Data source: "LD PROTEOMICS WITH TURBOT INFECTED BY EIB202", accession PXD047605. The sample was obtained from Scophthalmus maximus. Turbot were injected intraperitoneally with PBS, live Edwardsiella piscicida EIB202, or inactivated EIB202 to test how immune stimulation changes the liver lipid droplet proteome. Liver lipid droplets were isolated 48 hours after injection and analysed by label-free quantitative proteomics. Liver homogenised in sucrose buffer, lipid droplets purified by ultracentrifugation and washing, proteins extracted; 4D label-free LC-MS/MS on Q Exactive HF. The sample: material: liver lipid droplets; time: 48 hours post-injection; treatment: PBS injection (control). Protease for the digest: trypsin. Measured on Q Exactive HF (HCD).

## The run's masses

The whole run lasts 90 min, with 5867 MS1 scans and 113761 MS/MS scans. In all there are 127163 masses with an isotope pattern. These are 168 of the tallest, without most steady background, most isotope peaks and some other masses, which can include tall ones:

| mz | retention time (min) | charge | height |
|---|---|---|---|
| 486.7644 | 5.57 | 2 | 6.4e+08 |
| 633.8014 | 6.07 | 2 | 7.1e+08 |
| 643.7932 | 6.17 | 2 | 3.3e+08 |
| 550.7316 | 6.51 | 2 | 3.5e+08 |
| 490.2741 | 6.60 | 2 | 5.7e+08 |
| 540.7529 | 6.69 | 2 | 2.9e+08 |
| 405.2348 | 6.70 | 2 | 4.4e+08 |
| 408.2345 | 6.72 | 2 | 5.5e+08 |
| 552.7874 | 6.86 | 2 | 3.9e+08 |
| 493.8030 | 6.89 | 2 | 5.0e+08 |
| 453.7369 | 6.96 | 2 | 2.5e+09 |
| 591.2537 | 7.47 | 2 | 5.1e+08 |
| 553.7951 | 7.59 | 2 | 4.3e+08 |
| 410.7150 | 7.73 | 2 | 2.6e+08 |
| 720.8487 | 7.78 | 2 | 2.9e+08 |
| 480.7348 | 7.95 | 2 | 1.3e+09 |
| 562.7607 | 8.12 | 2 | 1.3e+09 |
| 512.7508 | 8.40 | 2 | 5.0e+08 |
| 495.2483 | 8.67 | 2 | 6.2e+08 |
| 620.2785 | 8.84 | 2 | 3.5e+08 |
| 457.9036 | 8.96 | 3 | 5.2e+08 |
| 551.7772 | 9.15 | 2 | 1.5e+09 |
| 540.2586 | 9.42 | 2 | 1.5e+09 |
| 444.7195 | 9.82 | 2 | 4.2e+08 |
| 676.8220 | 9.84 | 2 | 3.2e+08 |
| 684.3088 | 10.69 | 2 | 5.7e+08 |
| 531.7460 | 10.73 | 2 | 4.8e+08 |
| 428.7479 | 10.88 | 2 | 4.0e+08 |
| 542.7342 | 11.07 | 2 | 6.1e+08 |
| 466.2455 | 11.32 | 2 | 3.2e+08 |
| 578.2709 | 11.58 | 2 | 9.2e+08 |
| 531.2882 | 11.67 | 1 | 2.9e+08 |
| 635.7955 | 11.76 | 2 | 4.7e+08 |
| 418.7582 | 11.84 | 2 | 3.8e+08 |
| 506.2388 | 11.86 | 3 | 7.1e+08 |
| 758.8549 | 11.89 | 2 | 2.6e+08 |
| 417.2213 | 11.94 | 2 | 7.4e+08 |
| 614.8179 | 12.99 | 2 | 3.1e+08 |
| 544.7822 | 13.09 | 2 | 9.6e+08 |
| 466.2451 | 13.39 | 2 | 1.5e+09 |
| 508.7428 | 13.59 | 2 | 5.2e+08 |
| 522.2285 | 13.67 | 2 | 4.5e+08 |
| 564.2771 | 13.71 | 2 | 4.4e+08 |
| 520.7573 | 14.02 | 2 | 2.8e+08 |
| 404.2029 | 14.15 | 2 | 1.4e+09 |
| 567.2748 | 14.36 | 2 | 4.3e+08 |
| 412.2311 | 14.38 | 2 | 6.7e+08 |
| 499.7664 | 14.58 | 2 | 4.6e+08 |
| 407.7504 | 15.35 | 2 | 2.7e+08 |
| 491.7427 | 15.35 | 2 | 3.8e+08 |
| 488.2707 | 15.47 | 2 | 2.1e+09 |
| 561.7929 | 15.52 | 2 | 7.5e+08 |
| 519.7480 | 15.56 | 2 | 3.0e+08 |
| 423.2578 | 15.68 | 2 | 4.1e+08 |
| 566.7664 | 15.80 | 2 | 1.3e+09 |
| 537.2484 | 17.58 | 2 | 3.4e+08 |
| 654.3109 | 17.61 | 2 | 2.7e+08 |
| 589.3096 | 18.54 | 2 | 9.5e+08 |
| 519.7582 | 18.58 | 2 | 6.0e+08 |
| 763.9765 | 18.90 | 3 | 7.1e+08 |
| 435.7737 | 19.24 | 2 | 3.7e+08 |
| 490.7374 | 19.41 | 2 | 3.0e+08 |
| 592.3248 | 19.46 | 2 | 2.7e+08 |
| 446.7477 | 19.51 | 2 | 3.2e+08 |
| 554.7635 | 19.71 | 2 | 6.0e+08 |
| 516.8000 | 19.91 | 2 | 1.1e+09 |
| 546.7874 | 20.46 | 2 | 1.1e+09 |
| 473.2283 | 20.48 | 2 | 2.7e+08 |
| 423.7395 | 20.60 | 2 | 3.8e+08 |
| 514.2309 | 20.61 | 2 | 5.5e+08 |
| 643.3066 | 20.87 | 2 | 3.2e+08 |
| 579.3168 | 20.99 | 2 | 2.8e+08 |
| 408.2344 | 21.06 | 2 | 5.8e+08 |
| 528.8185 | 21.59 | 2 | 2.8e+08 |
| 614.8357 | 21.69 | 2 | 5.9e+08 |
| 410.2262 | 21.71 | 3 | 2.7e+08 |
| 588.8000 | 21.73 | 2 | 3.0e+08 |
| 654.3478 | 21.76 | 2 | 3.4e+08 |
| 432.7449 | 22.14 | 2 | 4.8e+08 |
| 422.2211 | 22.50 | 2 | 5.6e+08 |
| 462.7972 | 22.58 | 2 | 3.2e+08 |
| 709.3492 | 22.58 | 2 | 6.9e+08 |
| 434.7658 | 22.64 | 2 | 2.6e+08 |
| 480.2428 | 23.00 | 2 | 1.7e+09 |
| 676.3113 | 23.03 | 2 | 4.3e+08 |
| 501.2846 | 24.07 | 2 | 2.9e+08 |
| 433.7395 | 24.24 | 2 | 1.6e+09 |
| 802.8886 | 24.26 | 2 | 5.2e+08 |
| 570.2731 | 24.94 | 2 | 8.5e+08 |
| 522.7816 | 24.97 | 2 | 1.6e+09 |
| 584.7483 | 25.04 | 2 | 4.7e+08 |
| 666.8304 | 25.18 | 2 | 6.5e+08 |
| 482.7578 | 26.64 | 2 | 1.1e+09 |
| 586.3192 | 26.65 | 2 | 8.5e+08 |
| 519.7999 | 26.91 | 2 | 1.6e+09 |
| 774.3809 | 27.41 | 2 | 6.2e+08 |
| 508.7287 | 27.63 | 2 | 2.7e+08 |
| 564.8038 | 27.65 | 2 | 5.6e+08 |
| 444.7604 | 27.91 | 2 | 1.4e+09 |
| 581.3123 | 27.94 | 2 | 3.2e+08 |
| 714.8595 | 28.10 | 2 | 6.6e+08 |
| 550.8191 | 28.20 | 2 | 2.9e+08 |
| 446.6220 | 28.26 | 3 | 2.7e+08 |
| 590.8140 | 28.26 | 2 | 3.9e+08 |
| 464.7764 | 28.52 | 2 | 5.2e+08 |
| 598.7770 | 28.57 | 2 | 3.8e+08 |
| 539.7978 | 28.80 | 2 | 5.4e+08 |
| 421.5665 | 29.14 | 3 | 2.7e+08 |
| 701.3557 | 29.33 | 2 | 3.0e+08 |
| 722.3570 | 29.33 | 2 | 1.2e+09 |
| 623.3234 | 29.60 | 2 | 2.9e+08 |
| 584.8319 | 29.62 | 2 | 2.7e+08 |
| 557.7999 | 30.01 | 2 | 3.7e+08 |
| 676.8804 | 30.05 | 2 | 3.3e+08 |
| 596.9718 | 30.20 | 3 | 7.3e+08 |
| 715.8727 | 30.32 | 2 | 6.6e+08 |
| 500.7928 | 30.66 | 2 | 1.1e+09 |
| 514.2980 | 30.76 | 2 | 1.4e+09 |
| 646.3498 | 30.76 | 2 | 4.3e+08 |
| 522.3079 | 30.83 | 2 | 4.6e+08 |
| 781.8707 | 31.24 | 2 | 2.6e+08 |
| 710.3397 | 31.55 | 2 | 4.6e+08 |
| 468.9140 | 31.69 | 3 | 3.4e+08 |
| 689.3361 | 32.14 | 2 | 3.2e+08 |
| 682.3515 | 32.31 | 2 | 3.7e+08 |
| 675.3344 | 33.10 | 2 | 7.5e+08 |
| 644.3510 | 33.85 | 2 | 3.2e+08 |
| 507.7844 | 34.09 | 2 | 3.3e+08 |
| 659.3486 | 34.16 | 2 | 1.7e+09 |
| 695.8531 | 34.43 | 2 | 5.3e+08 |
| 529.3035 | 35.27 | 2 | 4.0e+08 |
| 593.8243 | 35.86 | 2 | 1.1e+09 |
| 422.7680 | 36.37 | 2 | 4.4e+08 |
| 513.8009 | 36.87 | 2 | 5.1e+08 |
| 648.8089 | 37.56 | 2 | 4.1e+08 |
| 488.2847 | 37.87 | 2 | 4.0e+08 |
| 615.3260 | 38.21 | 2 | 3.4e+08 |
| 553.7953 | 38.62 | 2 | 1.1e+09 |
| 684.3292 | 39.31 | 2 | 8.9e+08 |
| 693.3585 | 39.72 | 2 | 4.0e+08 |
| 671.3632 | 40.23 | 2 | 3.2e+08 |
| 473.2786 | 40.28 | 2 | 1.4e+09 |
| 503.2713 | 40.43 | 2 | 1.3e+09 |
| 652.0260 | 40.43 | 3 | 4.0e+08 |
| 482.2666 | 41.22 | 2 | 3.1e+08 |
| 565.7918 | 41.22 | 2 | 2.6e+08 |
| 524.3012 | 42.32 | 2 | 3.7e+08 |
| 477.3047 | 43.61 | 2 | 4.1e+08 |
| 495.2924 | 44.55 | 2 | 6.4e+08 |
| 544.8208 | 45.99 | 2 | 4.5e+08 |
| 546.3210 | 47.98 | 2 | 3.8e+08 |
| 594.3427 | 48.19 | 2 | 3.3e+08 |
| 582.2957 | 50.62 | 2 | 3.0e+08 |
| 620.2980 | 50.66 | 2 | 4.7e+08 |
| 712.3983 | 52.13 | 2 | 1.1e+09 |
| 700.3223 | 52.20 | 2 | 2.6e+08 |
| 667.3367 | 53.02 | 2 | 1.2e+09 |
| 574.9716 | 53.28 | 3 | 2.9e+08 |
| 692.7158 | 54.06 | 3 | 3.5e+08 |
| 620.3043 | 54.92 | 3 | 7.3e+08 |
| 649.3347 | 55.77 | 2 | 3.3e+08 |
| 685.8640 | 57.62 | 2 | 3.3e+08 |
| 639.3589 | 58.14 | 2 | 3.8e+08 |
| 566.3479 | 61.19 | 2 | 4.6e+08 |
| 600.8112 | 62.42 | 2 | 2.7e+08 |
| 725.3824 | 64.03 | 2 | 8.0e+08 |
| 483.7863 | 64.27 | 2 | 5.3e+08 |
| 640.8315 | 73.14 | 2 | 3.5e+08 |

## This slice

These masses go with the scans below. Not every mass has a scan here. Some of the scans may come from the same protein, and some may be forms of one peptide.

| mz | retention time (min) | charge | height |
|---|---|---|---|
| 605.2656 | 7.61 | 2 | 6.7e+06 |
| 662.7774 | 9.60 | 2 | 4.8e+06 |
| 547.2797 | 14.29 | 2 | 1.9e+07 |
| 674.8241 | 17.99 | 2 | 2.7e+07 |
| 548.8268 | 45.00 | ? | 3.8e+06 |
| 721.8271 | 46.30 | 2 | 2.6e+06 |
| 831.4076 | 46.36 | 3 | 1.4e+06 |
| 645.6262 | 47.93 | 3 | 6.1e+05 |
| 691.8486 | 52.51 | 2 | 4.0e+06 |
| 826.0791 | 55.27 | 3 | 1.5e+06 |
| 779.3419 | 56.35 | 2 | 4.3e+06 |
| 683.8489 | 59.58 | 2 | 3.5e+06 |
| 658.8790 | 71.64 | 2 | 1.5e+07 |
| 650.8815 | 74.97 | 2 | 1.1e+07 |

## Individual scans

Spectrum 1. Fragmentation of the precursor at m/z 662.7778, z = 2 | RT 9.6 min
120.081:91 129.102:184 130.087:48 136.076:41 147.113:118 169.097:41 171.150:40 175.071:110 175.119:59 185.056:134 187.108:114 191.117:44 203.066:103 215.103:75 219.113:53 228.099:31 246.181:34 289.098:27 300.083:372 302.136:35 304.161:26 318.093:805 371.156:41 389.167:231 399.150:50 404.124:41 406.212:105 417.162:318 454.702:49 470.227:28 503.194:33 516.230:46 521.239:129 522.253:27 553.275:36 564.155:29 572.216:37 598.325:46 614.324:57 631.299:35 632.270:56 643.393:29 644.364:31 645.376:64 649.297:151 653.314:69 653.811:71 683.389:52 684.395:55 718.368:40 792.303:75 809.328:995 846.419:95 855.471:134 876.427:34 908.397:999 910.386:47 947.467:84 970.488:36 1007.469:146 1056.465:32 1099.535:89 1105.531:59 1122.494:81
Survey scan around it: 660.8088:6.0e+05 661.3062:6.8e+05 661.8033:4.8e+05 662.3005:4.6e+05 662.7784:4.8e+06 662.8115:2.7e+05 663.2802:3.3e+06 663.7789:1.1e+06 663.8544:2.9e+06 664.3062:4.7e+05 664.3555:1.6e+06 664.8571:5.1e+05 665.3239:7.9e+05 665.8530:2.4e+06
Labelled peaks: 147.113 is y1, 246.181 is y2, 406.212 is y3, 521.239 is y4, 649.297 is y5, 809.328 is y6, 908.397 is y7, 454.702 is y7^2+, 1007.469 is y8, 1122.494 is y9, 203.066 is b2, 318.093 is b3, 417.162 is b4, 516.230 is b5, 129.102 is y1-18, 130.087 is y1-17, 632.270 is y5-17, 792.303 is y6-17, 185.056 is b2-18, 300.083 is b3-18, 399.150 is b4-18, 175.071 is a2, 389.167 is a4, 187.108 is int DV-28, 215.103 is int DV, 289.098 is int C(cam)Q, 302.136 is int SDV, 404.124 is int C(cam)QD, 503.194 is int VC(cam)QD, 564.155 is int C(cam)QDC(cam)
Peptide: DSDVVC(cam)QDC(cam)VK
Estimated probability: 99%

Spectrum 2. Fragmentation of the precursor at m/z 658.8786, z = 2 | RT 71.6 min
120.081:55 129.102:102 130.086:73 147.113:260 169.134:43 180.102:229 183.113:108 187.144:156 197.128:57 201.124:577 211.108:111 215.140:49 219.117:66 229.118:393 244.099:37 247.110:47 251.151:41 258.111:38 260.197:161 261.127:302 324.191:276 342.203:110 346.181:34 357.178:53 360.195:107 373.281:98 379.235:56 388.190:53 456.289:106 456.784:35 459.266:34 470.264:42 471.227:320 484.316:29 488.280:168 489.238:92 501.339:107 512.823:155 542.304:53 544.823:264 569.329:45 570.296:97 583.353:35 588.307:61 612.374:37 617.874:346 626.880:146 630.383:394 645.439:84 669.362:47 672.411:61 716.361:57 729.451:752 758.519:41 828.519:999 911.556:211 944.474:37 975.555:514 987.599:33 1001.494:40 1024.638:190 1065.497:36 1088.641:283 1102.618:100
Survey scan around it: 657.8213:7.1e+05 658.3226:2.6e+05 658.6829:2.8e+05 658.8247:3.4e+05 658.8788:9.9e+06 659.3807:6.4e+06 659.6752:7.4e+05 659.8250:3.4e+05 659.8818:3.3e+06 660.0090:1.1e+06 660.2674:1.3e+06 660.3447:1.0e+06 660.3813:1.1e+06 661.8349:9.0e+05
Labelled peaks: 147.113 is y1, 260.197 is y2, 373.281 is y3, 501.339 is y4, 630.383 is y5, 729.451 is y6, 828.519 is y7, 975.555 is y8, 488.280 is y8^2+, 1088.641 is y9, 544.823 is y9^2+, 229.118 is b2, 342.203 is b3, 489.238 is b4, 588.307 is b5, 944.474 is b8, 129.102 is y1-18, 130.086 is y1-17, 484.316 is y4-17, 612.374 is y5-18, 911.556 is y8-64, 1024.638 is y9-64, 512.823 is y9-64^2+, 211.108 is b2-18, 324.191 is b3-18, 471.227 is b4-18, 570.296 is b5-18, 669.362 is b6-18, 201.124 is a2, 626.880 is parent-64^2+, 219.117 is int M(ox)V-28, 247.110 is int M(ox)V, 258.111 is int EQ, 261.127 is int LM(ox), 346.181 is int M(ox)VV, 357.178 is int VEQ, 360.195 is int VLM(ox), 459.266 is int VLM(ox)V, 470.264 is int VEQI
Peptide: EVLM(ox)VVEQILK
Estimated probability: 99%

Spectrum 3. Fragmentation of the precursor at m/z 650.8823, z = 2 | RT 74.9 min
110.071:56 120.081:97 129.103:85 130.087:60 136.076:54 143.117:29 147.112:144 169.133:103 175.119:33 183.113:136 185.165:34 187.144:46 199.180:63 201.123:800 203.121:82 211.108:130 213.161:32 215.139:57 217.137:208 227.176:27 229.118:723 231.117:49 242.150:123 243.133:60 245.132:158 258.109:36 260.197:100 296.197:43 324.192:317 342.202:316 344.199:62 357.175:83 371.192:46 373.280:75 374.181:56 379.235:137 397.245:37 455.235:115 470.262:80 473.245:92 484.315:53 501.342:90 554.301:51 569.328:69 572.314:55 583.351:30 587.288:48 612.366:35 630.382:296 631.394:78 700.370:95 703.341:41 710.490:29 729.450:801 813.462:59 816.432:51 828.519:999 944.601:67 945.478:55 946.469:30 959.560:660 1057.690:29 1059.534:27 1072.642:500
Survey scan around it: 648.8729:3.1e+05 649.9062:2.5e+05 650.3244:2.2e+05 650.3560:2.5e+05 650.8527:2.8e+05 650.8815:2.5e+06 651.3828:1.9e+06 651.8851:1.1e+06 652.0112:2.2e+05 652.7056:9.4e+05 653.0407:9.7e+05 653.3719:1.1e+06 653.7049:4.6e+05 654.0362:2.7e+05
Compared with scan 2, the neutral mass is about 15.99 Da lighter. Shared peaks include scan 2's b3, y1, y2, y3, y4, y5, y6 and y7. Shifted by that mass: scan 2's b4 to 473.245, b5 to 572.314, y8 to 959.560, y9 to 1072.642.
Labelled peaks: 147.112 is y1, 260.197 is y2, 373.280 is y3, 501.342 is y4, 630.382 is y5, 729.450 is y6, 828.519 is y7, 959.560 is y8, 1072.642 is y9, 229.118 is b2, 342.202 is b3, 473.245 is b4, 572.314 is b5, 129.103 is y1-18, 130.087 is y1-17, 484.315 is y4-17, 612.366 is y5-18, 211.108 is b2-18, 324.192 is b3-18, 455.235 is b4-18, 554.301 is b5-18, 201.123 is a2, 185.165 is int VL-28, 199.180 is int IL-28, 203.121 is int MV-28, 213.161 is int VL, 217.137 is int LM-28, 227.176 is int IL, 231.117 is int MV, 242.150 is int QI, 245.132 is int LM, 258.109 is int EQ, 344.199 is int VLM, 357.175 is int VEQ, 371.192 is int EQI, 470.262 is int VEQI
Peptide: EVLMVVEQILK
Estimated probability: 99%

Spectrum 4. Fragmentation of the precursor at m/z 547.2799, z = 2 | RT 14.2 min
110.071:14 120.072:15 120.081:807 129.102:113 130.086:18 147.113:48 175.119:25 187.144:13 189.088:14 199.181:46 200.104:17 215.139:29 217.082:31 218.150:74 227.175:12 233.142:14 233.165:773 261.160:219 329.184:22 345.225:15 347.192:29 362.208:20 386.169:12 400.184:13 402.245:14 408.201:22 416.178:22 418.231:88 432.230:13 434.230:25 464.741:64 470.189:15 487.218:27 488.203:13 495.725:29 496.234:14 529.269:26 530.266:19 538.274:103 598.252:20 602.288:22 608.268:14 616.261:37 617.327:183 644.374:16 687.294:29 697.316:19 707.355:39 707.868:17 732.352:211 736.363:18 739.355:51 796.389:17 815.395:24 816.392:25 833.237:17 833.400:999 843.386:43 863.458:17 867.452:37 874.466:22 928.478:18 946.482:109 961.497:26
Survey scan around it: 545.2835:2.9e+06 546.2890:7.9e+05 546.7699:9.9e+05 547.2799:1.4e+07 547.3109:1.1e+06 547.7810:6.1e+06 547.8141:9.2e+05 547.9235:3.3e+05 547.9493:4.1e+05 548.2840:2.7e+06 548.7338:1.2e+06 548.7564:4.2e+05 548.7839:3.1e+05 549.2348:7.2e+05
Labelled peaks: 147.113 is y1, 218.150 is y2, 347.192 is y3, 418.231 is y4, 617.327 is y6, 732.352 is y7, 833.400 is y8, 946.482 is y9, 261.160 is b2, 362.208 is b3, 129.102 is y1-18, 130.086 is y1-17, 329.184 is y3-18, 815.395 is y8-18, 408.201 is y8-18^2+, 928.478 is y9-18, 464.741 is y9-18^2+, 530.266 is b5-18, 233.165 is a2, 538.274 is parent-18^2+, 187.144 is int LT-28, 189.088 is int TD-28, 200.104 is int AQ, 215.139 is int LT, 217.082 is int TD, 386.169 is int DAQA, 400.184 is int AQAE, 416.178 is int TDAQ, 120.081 is imm(F)
Peptide: FLTDAQAEAK
Estimated probability: 99%
Looks chimeric with: MSTEEIVQR/2 at m/z 546.77, with 175.119 is y1, 402.245 is y3, 644.374 is y5, 874.466 is y7, 961.497 is y8

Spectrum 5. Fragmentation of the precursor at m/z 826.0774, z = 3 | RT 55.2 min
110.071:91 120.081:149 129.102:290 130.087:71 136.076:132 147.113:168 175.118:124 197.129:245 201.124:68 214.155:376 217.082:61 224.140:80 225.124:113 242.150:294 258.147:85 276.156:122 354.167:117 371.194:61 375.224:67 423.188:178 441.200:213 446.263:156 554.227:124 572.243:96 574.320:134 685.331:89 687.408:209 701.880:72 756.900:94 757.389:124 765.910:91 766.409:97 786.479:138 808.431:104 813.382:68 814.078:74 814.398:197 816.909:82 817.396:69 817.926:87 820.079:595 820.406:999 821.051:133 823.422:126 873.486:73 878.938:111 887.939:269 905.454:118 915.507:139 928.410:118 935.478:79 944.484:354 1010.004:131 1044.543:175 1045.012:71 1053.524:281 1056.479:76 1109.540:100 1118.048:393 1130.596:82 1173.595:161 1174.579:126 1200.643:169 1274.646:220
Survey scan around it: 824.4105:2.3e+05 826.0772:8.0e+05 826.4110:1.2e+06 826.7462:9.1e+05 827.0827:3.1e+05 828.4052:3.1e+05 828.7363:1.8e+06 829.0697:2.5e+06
Labelled peaks: 147.113 is y1, 276.156 is y2, 375.224 is y3, 446.263 is y4, 574.320 is y5, 687.408 is y6, 786.479 is y7, 915.507 is y8, 1044.543 is y9, 1173.595 is y10, 1274.646 is y11, 701.880 is y12^2+, 765.910 is y13^2+, 823.422 is y14^2+, 887.939 is y15^2+, 944.484 is y16^2+, 1010.004 is y17^2+, 1053.524 is y18^2+, 1118.048 is y19^2+, 1174.579 is y20^2+, 242.150 is b2, 371.194 is b3, 129.102 is y1-18, 130.087 is y1-17, 258.147 is y2-18, 756.900 is y13-18^2+, 757.389 is y13-17^2+, 814.398 is y14-18^2+, 878.938 is y15-18^2+, 935.478 is y16-18^2+, 1045.012 is y18-17^2+, 1109.540 is y19-17^2+, 224.140 is b2-18, 225.124 is b2-17, 354.167 is b3-17, 441.200 is b4-17, 572.243 is b5-17, 685.331 is b6-17, 813.382 is b7-18, 928.410 is b8-18, 1056.479 is b9-18, 214.155 is a2, 820.079 is parent-18^3+, 820.406 is parent-17^3+, 217.082 is int ES, 766.409 is y13^2+ isotope
Peptide: QLESMLEDQKTEEEVIQAVEK
Estimated probability: 99%

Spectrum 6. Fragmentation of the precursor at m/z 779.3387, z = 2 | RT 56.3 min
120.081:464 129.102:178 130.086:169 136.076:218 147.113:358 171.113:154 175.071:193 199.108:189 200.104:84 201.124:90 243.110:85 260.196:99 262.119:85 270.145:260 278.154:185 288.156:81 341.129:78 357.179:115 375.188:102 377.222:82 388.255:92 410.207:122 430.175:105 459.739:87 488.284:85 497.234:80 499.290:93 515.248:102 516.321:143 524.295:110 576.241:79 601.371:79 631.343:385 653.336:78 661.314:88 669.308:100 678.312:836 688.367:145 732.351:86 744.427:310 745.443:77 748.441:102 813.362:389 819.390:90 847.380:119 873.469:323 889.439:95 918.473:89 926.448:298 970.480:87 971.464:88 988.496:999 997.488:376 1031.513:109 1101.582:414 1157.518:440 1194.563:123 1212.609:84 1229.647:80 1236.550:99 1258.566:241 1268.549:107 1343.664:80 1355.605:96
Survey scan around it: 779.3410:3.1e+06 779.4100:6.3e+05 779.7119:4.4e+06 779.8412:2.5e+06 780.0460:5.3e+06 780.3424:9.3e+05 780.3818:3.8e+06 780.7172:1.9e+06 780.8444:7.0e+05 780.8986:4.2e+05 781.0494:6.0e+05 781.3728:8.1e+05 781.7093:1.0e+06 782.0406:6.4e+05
Labelled peaks: 147.113 is y1, 278.154 is y2, 377.222 is y3, 524.295 is y4, 653.336 is y5, 813.362 is y6, 926.448 is y7, 997.488 is y8, 1157.518 is y9, 1258.566 is y10, 1355.605 is y11, 678.312 is y11^2+, 129.102 is y1-18, 130.086 is y1-17, 669.308 is y11-18^2+, 175.071 is a2, 430.175 is int PTC(cam)A, 120.081 is imm(F)
Peptide: DSPTC(cam)AIC(cam)EFVMK
Estimated probability: 99%
Looks chimeric with: SSLSSAQADFNQLDELDQQIK/3 at m/z 779.71, with 260.196 is y2, 288.156 is b3, 375.188 is b4, 388.255 is y3, 631.343 is y5, 661.314 is b7, 732.351 is b8, 744.427 is y6, 847.380 is b9, 873.469 is y7, 988.496 is y8, 1101.582 is y9, 1229.647 is y10, 1236.550 is b12

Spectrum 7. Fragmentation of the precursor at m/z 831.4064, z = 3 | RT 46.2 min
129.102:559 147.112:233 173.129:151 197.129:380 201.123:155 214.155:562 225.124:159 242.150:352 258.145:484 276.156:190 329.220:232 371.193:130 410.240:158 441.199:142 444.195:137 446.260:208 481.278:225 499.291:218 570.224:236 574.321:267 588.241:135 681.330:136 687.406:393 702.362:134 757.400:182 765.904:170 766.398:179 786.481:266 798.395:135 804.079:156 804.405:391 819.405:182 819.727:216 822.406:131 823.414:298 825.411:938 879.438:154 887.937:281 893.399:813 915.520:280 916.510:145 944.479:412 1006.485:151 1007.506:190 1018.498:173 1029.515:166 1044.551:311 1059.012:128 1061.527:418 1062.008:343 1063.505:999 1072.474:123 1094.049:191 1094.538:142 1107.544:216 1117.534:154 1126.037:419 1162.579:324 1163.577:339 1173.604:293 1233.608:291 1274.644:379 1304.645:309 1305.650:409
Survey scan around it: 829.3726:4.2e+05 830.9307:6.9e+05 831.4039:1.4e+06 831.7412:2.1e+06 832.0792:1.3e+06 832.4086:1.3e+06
Compared with scan 5, this peptide measures about 15.99 Da heavier. Shared peaks include scan 5's y8, y9, y10, y11, y13^2+, y14^2+, y15^2+ and y16^2+. Moved by the same mass, divided by the ion's charge: scan 5's y18^2+ to 1061.527, y19^2+ to 1126.037.
Labelled peaks: 147.112 is y1, 276.156 is y2, 446.260 is y4, 574.321 is y5, 687.406 is y6, 786.481 is y7, 915.520 is y8, 1044.551 is y9, 1173.604 is y10, 1274.644 is y11, 765.904 is y13^2+, 823.414 is y14^2+, 887.937 is y15^2+, 944.479 is y16^2+, 1061.527 is y18^2+, 1126.037 is y19^2+, 242.150 is b2, 371.193 is b3, 129.102 is y1-18, 258.145 is y2-18, 757.400 is y13-17^2+, 879.438 is y15-17^2+, 1029.515 is y18-64^2+, 1117.534 is y19-17^2+, 225.124 is b2-17, 441.199 is b4-17, 588.241 is b5-17, 1072.474 is b9-18, 214.155 is a2, 825.411 is parent-18^3+
Peptide: QLESM(ox)LEDQKTEEEVIQAVEK
Estimated probability: 99%

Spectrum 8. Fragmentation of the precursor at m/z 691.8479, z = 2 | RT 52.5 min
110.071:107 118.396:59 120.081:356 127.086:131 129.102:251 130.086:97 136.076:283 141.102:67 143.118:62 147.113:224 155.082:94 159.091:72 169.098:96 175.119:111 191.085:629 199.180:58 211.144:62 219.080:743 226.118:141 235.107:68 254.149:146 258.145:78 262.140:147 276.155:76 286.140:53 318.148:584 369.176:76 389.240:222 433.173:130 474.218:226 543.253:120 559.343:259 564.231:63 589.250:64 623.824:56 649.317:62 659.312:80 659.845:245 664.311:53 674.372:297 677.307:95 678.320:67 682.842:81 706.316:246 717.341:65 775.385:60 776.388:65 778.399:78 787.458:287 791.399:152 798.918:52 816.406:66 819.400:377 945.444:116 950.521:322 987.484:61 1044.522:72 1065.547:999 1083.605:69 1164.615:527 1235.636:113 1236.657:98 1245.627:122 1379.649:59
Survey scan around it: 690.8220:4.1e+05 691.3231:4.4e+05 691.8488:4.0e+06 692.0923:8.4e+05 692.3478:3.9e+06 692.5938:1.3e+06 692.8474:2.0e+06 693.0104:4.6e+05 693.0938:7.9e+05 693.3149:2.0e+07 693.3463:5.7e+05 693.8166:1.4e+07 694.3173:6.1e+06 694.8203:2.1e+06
Labelled peaks: 147.113 is y1, 276.155 is y2, 389.240 is y3, 559.343 is y5, 674.372 is y6, 787.458 is y7, 950.521 is y8, 1065.547 is y9, 1164.615 is y10, 219.080 is b2, 318.148 is b3, 433.173 is b4, 129.102 is y1-18, 130.086 is y1-17, 258.145 is y2-18, 155.082 is b2-64, 254.149 is b3-64, 369.176 is b4-64, 191.085 is a2, 659.845 is parent-64^2+, 682.842 is parent-18^2+, 286.140 is int AVD, 136.076 is imm(Y)
Peptide: M(ox)AVDYIDGILEK
Estimated probability: 99%

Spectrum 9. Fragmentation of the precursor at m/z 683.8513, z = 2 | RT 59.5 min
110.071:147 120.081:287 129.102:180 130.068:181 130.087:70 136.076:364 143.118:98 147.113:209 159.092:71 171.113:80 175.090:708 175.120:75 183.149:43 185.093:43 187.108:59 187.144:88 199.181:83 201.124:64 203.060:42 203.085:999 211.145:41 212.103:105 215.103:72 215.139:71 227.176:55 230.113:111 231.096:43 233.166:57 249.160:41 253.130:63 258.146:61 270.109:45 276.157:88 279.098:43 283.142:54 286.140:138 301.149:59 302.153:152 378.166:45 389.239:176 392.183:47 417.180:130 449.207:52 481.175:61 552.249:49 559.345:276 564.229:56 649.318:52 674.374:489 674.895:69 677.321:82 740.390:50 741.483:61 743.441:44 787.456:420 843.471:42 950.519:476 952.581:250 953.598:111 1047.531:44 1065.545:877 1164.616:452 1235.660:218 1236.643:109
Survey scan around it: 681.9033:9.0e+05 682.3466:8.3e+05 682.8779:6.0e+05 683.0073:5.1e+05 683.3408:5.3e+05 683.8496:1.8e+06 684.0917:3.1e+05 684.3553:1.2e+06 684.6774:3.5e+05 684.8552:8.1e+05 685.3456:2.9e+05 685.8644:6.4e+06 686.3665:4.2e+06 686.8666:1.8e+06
Against scan 8, this peptide measures about 15.99 Da lighter. The peaks in common include scan 8's y2, y3, y5, y6, y7, y8, y9 and y10. Shifted by that mass: that scan's b2 to 203.085, b3 to 302.153, b4 to 417.180.
Labelled peaks: 147.113 is y1, 276.157 is y2, 389.239 is y3, 559.345 is y5, 674.374 is y6, 787.456 is y7, 950.519 is y8, 1065.545 is y9, 1164.616 is y10, 1235.660 is y11, 203.085 is b2, 302.153 is b3, 417.180 is b4, 129.102 is y1-18, 130.087 is y1-17, 258.146 is y2-18, 1047.531 is y9-18, 175.090 is a2, 143.118 is int AV-28, 171.113 is int AV, 187.108 is int VD-28, 199.181 is int IL-28, 215.103 is int VD, 227.176 is int IL, 279.098 is int DY, 286.140 is int AVD, 378.166 is int VDY, 392.183 is int DYI, 449.207 is int AVDY, 136.076 is imm(Y)
Peptide: MAVDYIDGILEK
Estimated probability: 99%

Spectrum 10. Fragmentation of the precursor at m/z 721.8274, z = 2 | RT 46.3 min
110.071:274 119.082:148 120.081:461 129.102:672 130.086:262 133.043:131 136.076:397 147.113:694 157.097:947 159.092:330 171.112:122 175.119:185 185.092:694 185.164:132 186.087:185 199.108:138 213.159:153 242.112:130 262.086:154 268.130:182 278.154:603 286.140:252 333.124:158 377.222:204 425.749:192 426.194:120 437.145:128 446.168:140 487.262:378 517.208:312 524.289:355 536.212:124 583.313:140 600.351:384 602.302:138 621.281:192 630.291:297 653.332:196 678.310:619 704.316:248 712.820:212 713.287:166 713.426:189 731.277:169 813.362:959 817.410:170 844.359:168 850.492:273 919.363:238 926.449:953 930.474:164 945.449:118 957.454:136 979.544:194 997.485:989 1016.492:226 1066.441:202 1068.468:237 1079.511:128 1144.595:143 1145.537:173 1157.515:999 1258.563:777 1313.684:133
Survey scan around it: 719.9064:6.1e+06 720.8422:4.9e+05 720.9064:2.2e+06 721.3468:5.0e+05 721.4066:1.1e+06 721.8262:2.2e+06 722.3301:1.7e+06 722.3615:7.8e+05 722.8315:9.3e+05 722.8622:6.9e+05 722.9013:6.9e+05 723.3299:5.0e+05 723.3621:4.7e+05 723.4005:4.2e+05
Compared with scan 6, the neutral mass is about 115.02 Da lighter. Recurring here: that scan's y4, y5, y6, y7, y8, y9, y10 and y11^2+.
Labelled peaks: 147.113 is y1, 278.154 is y2, 377.222 is y3, 524.289 is y4, 653.332 is y5, 813.362 is y6, 926.449 is y7, 997.485 is y8, 1157.515 is y9, 1258.563 is y10, 678.310 is y11^2+, 185.092 is b2, 286.140 is b3, 446.168 is b4, 517.208 is b5, 630.291 is b6, 919.363 is b8, 1066.441 is b9, 129.102 is y1-18, 130.086 is y1-17, 268.130 is b3-18, 157.097 is a2, 712.820 is parent-18^2+, 171.112 is int PT-28, 199.108 is int PT, 262.086 is int TC(cam), 333.124 is int TC(cam)A, 120.081 is imm(F), 133.043 is imm(C(cam))
Peptide: SPTC(cam)AIC(cam)EFVMK
Estimated probability: 99%

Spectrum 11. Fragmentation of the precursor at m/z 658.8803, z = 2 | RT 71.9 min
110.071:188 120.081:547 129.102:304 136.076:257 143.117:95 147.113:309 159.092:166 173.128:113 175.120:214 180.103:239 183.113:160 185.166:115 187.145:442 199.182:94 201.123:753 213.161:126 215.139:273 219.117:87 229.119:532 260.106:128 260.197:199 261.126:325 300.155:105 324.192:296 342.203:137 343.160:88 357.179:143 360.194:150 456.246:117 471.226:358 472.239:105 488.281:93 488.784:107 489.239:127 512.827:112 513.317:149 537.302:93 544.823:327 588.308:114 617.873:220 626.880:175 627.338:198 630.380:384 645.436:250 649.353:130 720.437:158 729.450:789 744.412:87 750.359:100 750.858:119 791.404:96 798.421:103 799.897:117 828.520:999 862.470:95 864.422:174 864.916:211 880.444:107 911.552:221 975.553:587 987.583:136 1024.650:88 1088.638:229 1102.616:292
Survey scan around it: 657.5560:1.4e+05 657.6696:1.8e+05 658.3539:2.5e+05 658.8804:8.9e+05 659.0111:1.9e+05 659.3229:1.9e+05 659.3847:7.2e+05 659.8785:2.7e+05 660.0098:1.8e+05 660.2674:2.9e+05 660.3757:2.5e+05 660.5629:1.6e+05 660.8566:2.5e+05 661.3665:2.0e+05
The same precursor as scan 2 and at about the same time. Recurring here: that scan's y2, y5, y6, y7, y8, y8^2+, y9 and y9^2+.
Labelled peaks: 147.113 is y1, 260.197 is y2, 630.380 is y5, 729.450 is y6, 828.520 is y7, 975.553 is y8, 488.281 is y8^2+, 1088.638 is y9, 544.823 is y9^2+, 229.119 is b2, 342.203 is b3, 489.239 is b4, 588.308 is b5, 129.102 is y1-18, 911.552 is y8-64, 512.827 is y9-64^2+, 324.192 is b3-18, 471.226 is b4-18, 201.123 is a2, 626.880 is parent-64^2+, 185.166 is int VL-28, 213.161 is int VL, 261.126 is int LM(ox), 357.179 is int VEQ, 360.194 is int VLM(ox), 456.246 is int VVEQ, 488.784 is y8^2+ isotope
Peptide: EVLM(ox)VVEQILK
Estimated probability: 99%

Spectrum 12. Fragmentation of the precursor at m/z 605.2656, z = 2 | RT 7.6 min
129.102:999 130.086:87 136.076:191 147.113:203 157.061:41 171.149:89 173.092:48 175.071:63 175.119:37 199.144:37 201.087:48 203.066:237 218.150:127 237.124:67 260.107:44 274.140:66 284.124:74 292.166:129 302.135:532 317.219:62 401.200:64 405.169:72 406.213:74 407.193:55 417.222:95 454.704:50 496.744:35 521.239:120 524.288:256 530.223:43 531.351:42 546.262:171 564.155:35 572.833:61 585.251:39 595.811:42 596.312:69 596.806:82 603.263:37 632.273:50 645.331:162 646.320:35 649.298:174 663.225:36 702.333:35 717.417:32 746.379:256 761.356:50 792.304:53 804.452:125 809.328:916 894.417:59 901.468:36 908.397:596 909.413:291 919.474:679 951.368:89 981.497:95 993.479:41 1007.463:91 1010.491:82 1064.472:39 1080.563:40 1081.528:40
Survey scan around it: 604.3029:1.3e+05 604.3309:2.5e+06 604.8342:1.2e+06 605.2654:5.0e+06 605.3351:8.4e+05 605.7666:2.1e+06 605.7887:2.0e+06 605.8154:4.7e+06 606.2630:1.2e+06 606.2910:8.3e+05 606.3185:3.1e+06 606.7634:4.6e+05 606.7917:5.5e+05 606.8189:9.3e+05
Compared with scan 1, the neutral mass is about 115.02 Da lighter. Shared peaks include scan 1's y1, y3, y4, y5, y6, y7, y7^2+ and y8. Shifted by that mass: that scan's b3 to 203.066 (b2 here), b4 to 302.135 (b3 here), b5 to 401.200 (b4 here).
Labelled peaks: 147.113 is y1, 406.213 is y3, 521.239 is y4, 649.298 is y5, 809.328 is y6, 405.169 is y6^2+, 908.397 is y7, 454.704 is y7^2+, 1007.463 is y8, 203.066 is b2, 302.135 is b3, 401.200 is b4, 129.102 is y1-18, 130.086 is y1-17, 632.273 is y5-17, 792.304 is y6-17, 284.124 is b3-18, 175.071 is a2, 274.140 is a3, 171.149 is int VV-28, 199.144 is int VV, 260.107 is int VC(cam), 564.155 is int C(cam)QDC(cam)
Peptide: SDVVC(cam)QDC(cam)VK
Estimated probability: 99%

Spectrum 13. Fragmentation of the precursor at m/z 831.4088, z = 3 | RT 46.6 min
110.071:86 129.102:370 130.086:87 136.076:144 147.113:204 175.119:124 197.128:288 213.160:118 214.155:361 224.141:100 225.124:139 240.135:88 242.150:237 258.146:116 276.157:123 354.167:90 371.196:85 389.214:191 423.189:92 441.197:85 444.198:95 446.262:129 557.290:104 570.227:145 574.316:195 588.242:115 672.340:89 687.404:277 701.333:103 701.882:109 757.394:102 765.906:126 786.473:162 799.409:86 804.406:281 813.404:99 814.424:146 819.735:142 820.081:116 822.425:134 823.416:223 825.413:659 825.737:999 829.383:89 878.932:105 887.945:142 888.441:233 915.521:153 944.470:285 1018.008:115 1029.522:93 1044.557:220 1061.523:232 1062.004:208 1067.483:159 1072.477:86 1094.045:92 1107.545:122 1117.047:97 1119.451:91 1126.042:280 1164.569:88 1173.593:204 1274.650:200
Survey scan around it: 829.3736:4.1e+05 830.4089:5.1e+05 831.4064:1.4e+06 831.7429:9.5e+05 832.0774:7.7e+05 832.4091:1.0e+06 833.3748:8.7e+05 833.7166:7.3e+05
The same precursor as scan 7 and at about the same time. Shared peaks include that scan's y10, y11, y13^2+, y14^2+, y15^2+, y16^2+, y18^2+ and y19^2+.
Labelled peaks: 147.113 is y1, 276.157 is y2, 446.262 is y4, 574.316 is y5, 687.404 is y6, 786.473 is y7, 915.521 is y8, 1044.557 is y9, 1173.593 is y10, 1274.650 is y11, 701.882 is y12^2+, 765.906 is y13^2+, 823.416 is y14^2+, 887.945 is y15^2+, 944.470 is y16^2+, 1018.008 is y17^2+, 1061.523 is y18^2+, 1126.042 is y19^2+, 242.150 is b2, 371.196 is b3, 129.102 is y1-18, 130.086 is y1-17, 258.146 is y2-18, 557.290 is y5-17, 757.394 is y13-17^2+, 814.424 is y14-18^2+, 878.932 is y15-18^2+, 1029.522 is y18-64^2+, 1094.045 is y19-64^2+, 1117.047 is y19-18^2+, 224.141 is b2-18, 225.124 is b2-17, 354.167 is b3-17, 441.197 is b4-17, 588.242 is b5-17, 829.383 is b7-18, 1072.477 is b9-18, 1164.569 is b20-18^2+, 214.155 is a2, 825.413 is parent-18^3+, 825.737 is parent-17^3+, 213.160 is int VI, 888.441 is y15^2+ isotope
Peptide: QLESM(ox)LEDQKTEEEVIQAVEK
Estimated probability: 99%

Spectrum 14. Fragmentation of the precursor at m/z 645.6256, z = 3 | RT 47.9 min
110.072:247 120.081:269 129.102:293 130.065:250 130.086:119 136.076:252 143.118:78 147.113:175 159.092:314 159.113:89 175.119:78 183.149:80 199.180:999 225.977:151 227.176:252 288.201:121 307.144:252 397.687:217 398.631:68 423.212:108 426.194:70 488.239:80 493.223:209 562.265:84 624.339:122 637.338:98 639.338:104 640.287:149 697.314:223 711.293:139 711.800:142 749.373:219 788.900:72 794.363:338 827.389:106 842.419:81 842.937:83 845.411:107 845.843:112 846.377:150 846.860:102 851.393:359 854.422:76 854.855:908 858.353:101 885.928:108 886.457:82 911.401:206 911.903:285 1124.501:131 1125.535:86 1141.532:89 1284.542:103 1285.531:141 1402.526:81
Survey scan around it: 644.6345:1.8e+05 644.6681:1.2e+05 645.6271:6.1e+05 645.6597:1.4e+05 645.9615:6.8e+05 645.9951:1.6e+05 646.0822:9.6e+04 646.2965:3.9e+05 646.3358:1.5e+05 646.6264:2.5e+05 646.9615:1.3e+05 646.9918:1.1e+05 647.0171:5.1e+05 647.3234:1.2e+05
Labelled peaks: 147.113 is y1, 307.144 is y2, 493.223 is y3, 640.287 is y4, 697.314 is y5, 794.363 is y6, 397.687 is y6^2+, 851.393 is y7, 426.194 is y7^2+, 1124.501 is y9, 1284.542 is y10, 711.293 is y11^2+, 854.855 is y14^2+, 911.401 is y15^2+, 227.176 is b2, 129.102 is y1-18, 130.086 is y1-17, 845.843 is y14-18^2+, 199.180 is a2, 110.072 is imm(H), 120.081 is imm(F), 159.092 is imm(W), 711.800 is y11^2+ isotope, 911.903 is y15^2+ isotope
Peptide: LLGTEHC(cam)SWGPGFWC(cam)K
Estimated probability: 99%

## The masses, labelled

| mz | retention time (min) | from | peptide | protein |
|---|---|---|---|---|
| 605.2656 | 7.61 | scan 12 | SDVVC(cam)QDC(cam)VK | Putative proactivator polypeptide-like (A0A2U9CC89) |
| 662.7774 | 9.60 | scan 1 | DSDVVC(cam)QDC(cam)VK | Putative proactivator polypeptide-like (A0A2U9CC89) |
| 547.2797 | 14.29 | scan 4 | FLTDAQAEAK | Putative proactivator polypeptide-like (A0A2U9CC89) |
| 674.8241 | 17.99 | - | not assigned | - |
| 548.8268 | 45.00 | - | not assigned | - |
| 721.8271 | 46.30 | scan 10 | SPTC(cam)AIC(cam)EFVMK | Putative proactivator polypeptide-like (A0A2U9CC89) |
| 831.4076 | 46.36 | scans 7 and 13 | QLESM(ox)LEDQKTEEEVIQAVEK | Putative proactivator polypeptide-like (A0A2U9CC89) |
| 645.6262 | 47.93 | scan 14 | LLGTEHC(cam)SWGPGFWC(cam)K | Putative proactivator polypeptide-like (A0A2U9CC89) |
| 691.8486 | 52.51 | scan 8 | M(ox)AVDYIDGILEK | Putative proactivator polypeptide-like (A0A2U9CC89) |
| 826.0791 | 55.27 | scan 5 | QLESMLEDQKTEEEVIQAVEK | Putative proactivator polypeptide-like (A0A2U9CC89) |
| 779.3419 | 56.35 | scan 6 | DSPTC(cam)AIC(cam)EFVMK | Putative proactivator polypeptide-like (A0A2U9CC89) |
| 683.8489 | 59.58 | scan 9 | MAVDYIDGILEK | Putative proactivator polypeptide-like (A0A2U9CC89) |
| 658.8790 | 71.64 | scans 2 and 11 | EVLM(ox)VVEQILK | Putative proactivator polypeptide-like (A0A2U9CC89) |
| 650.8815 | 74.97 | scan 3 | EVLMVVEQILK | Putative proactivator polypeptide-like (A0A2U9CC89) |

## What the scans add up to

- Scans 1, 2, 3, 4, 5, 6, 7, 8, 9, 10, 11, 12, 13 and 14: 9 peptides of Putative proactivator polypeptide-like (SMAX5B_016830, A0A2U9CC89). These scans cover residues 66-76, 196-216, 333-366, 437-448 and 512-527 of its 570 residues.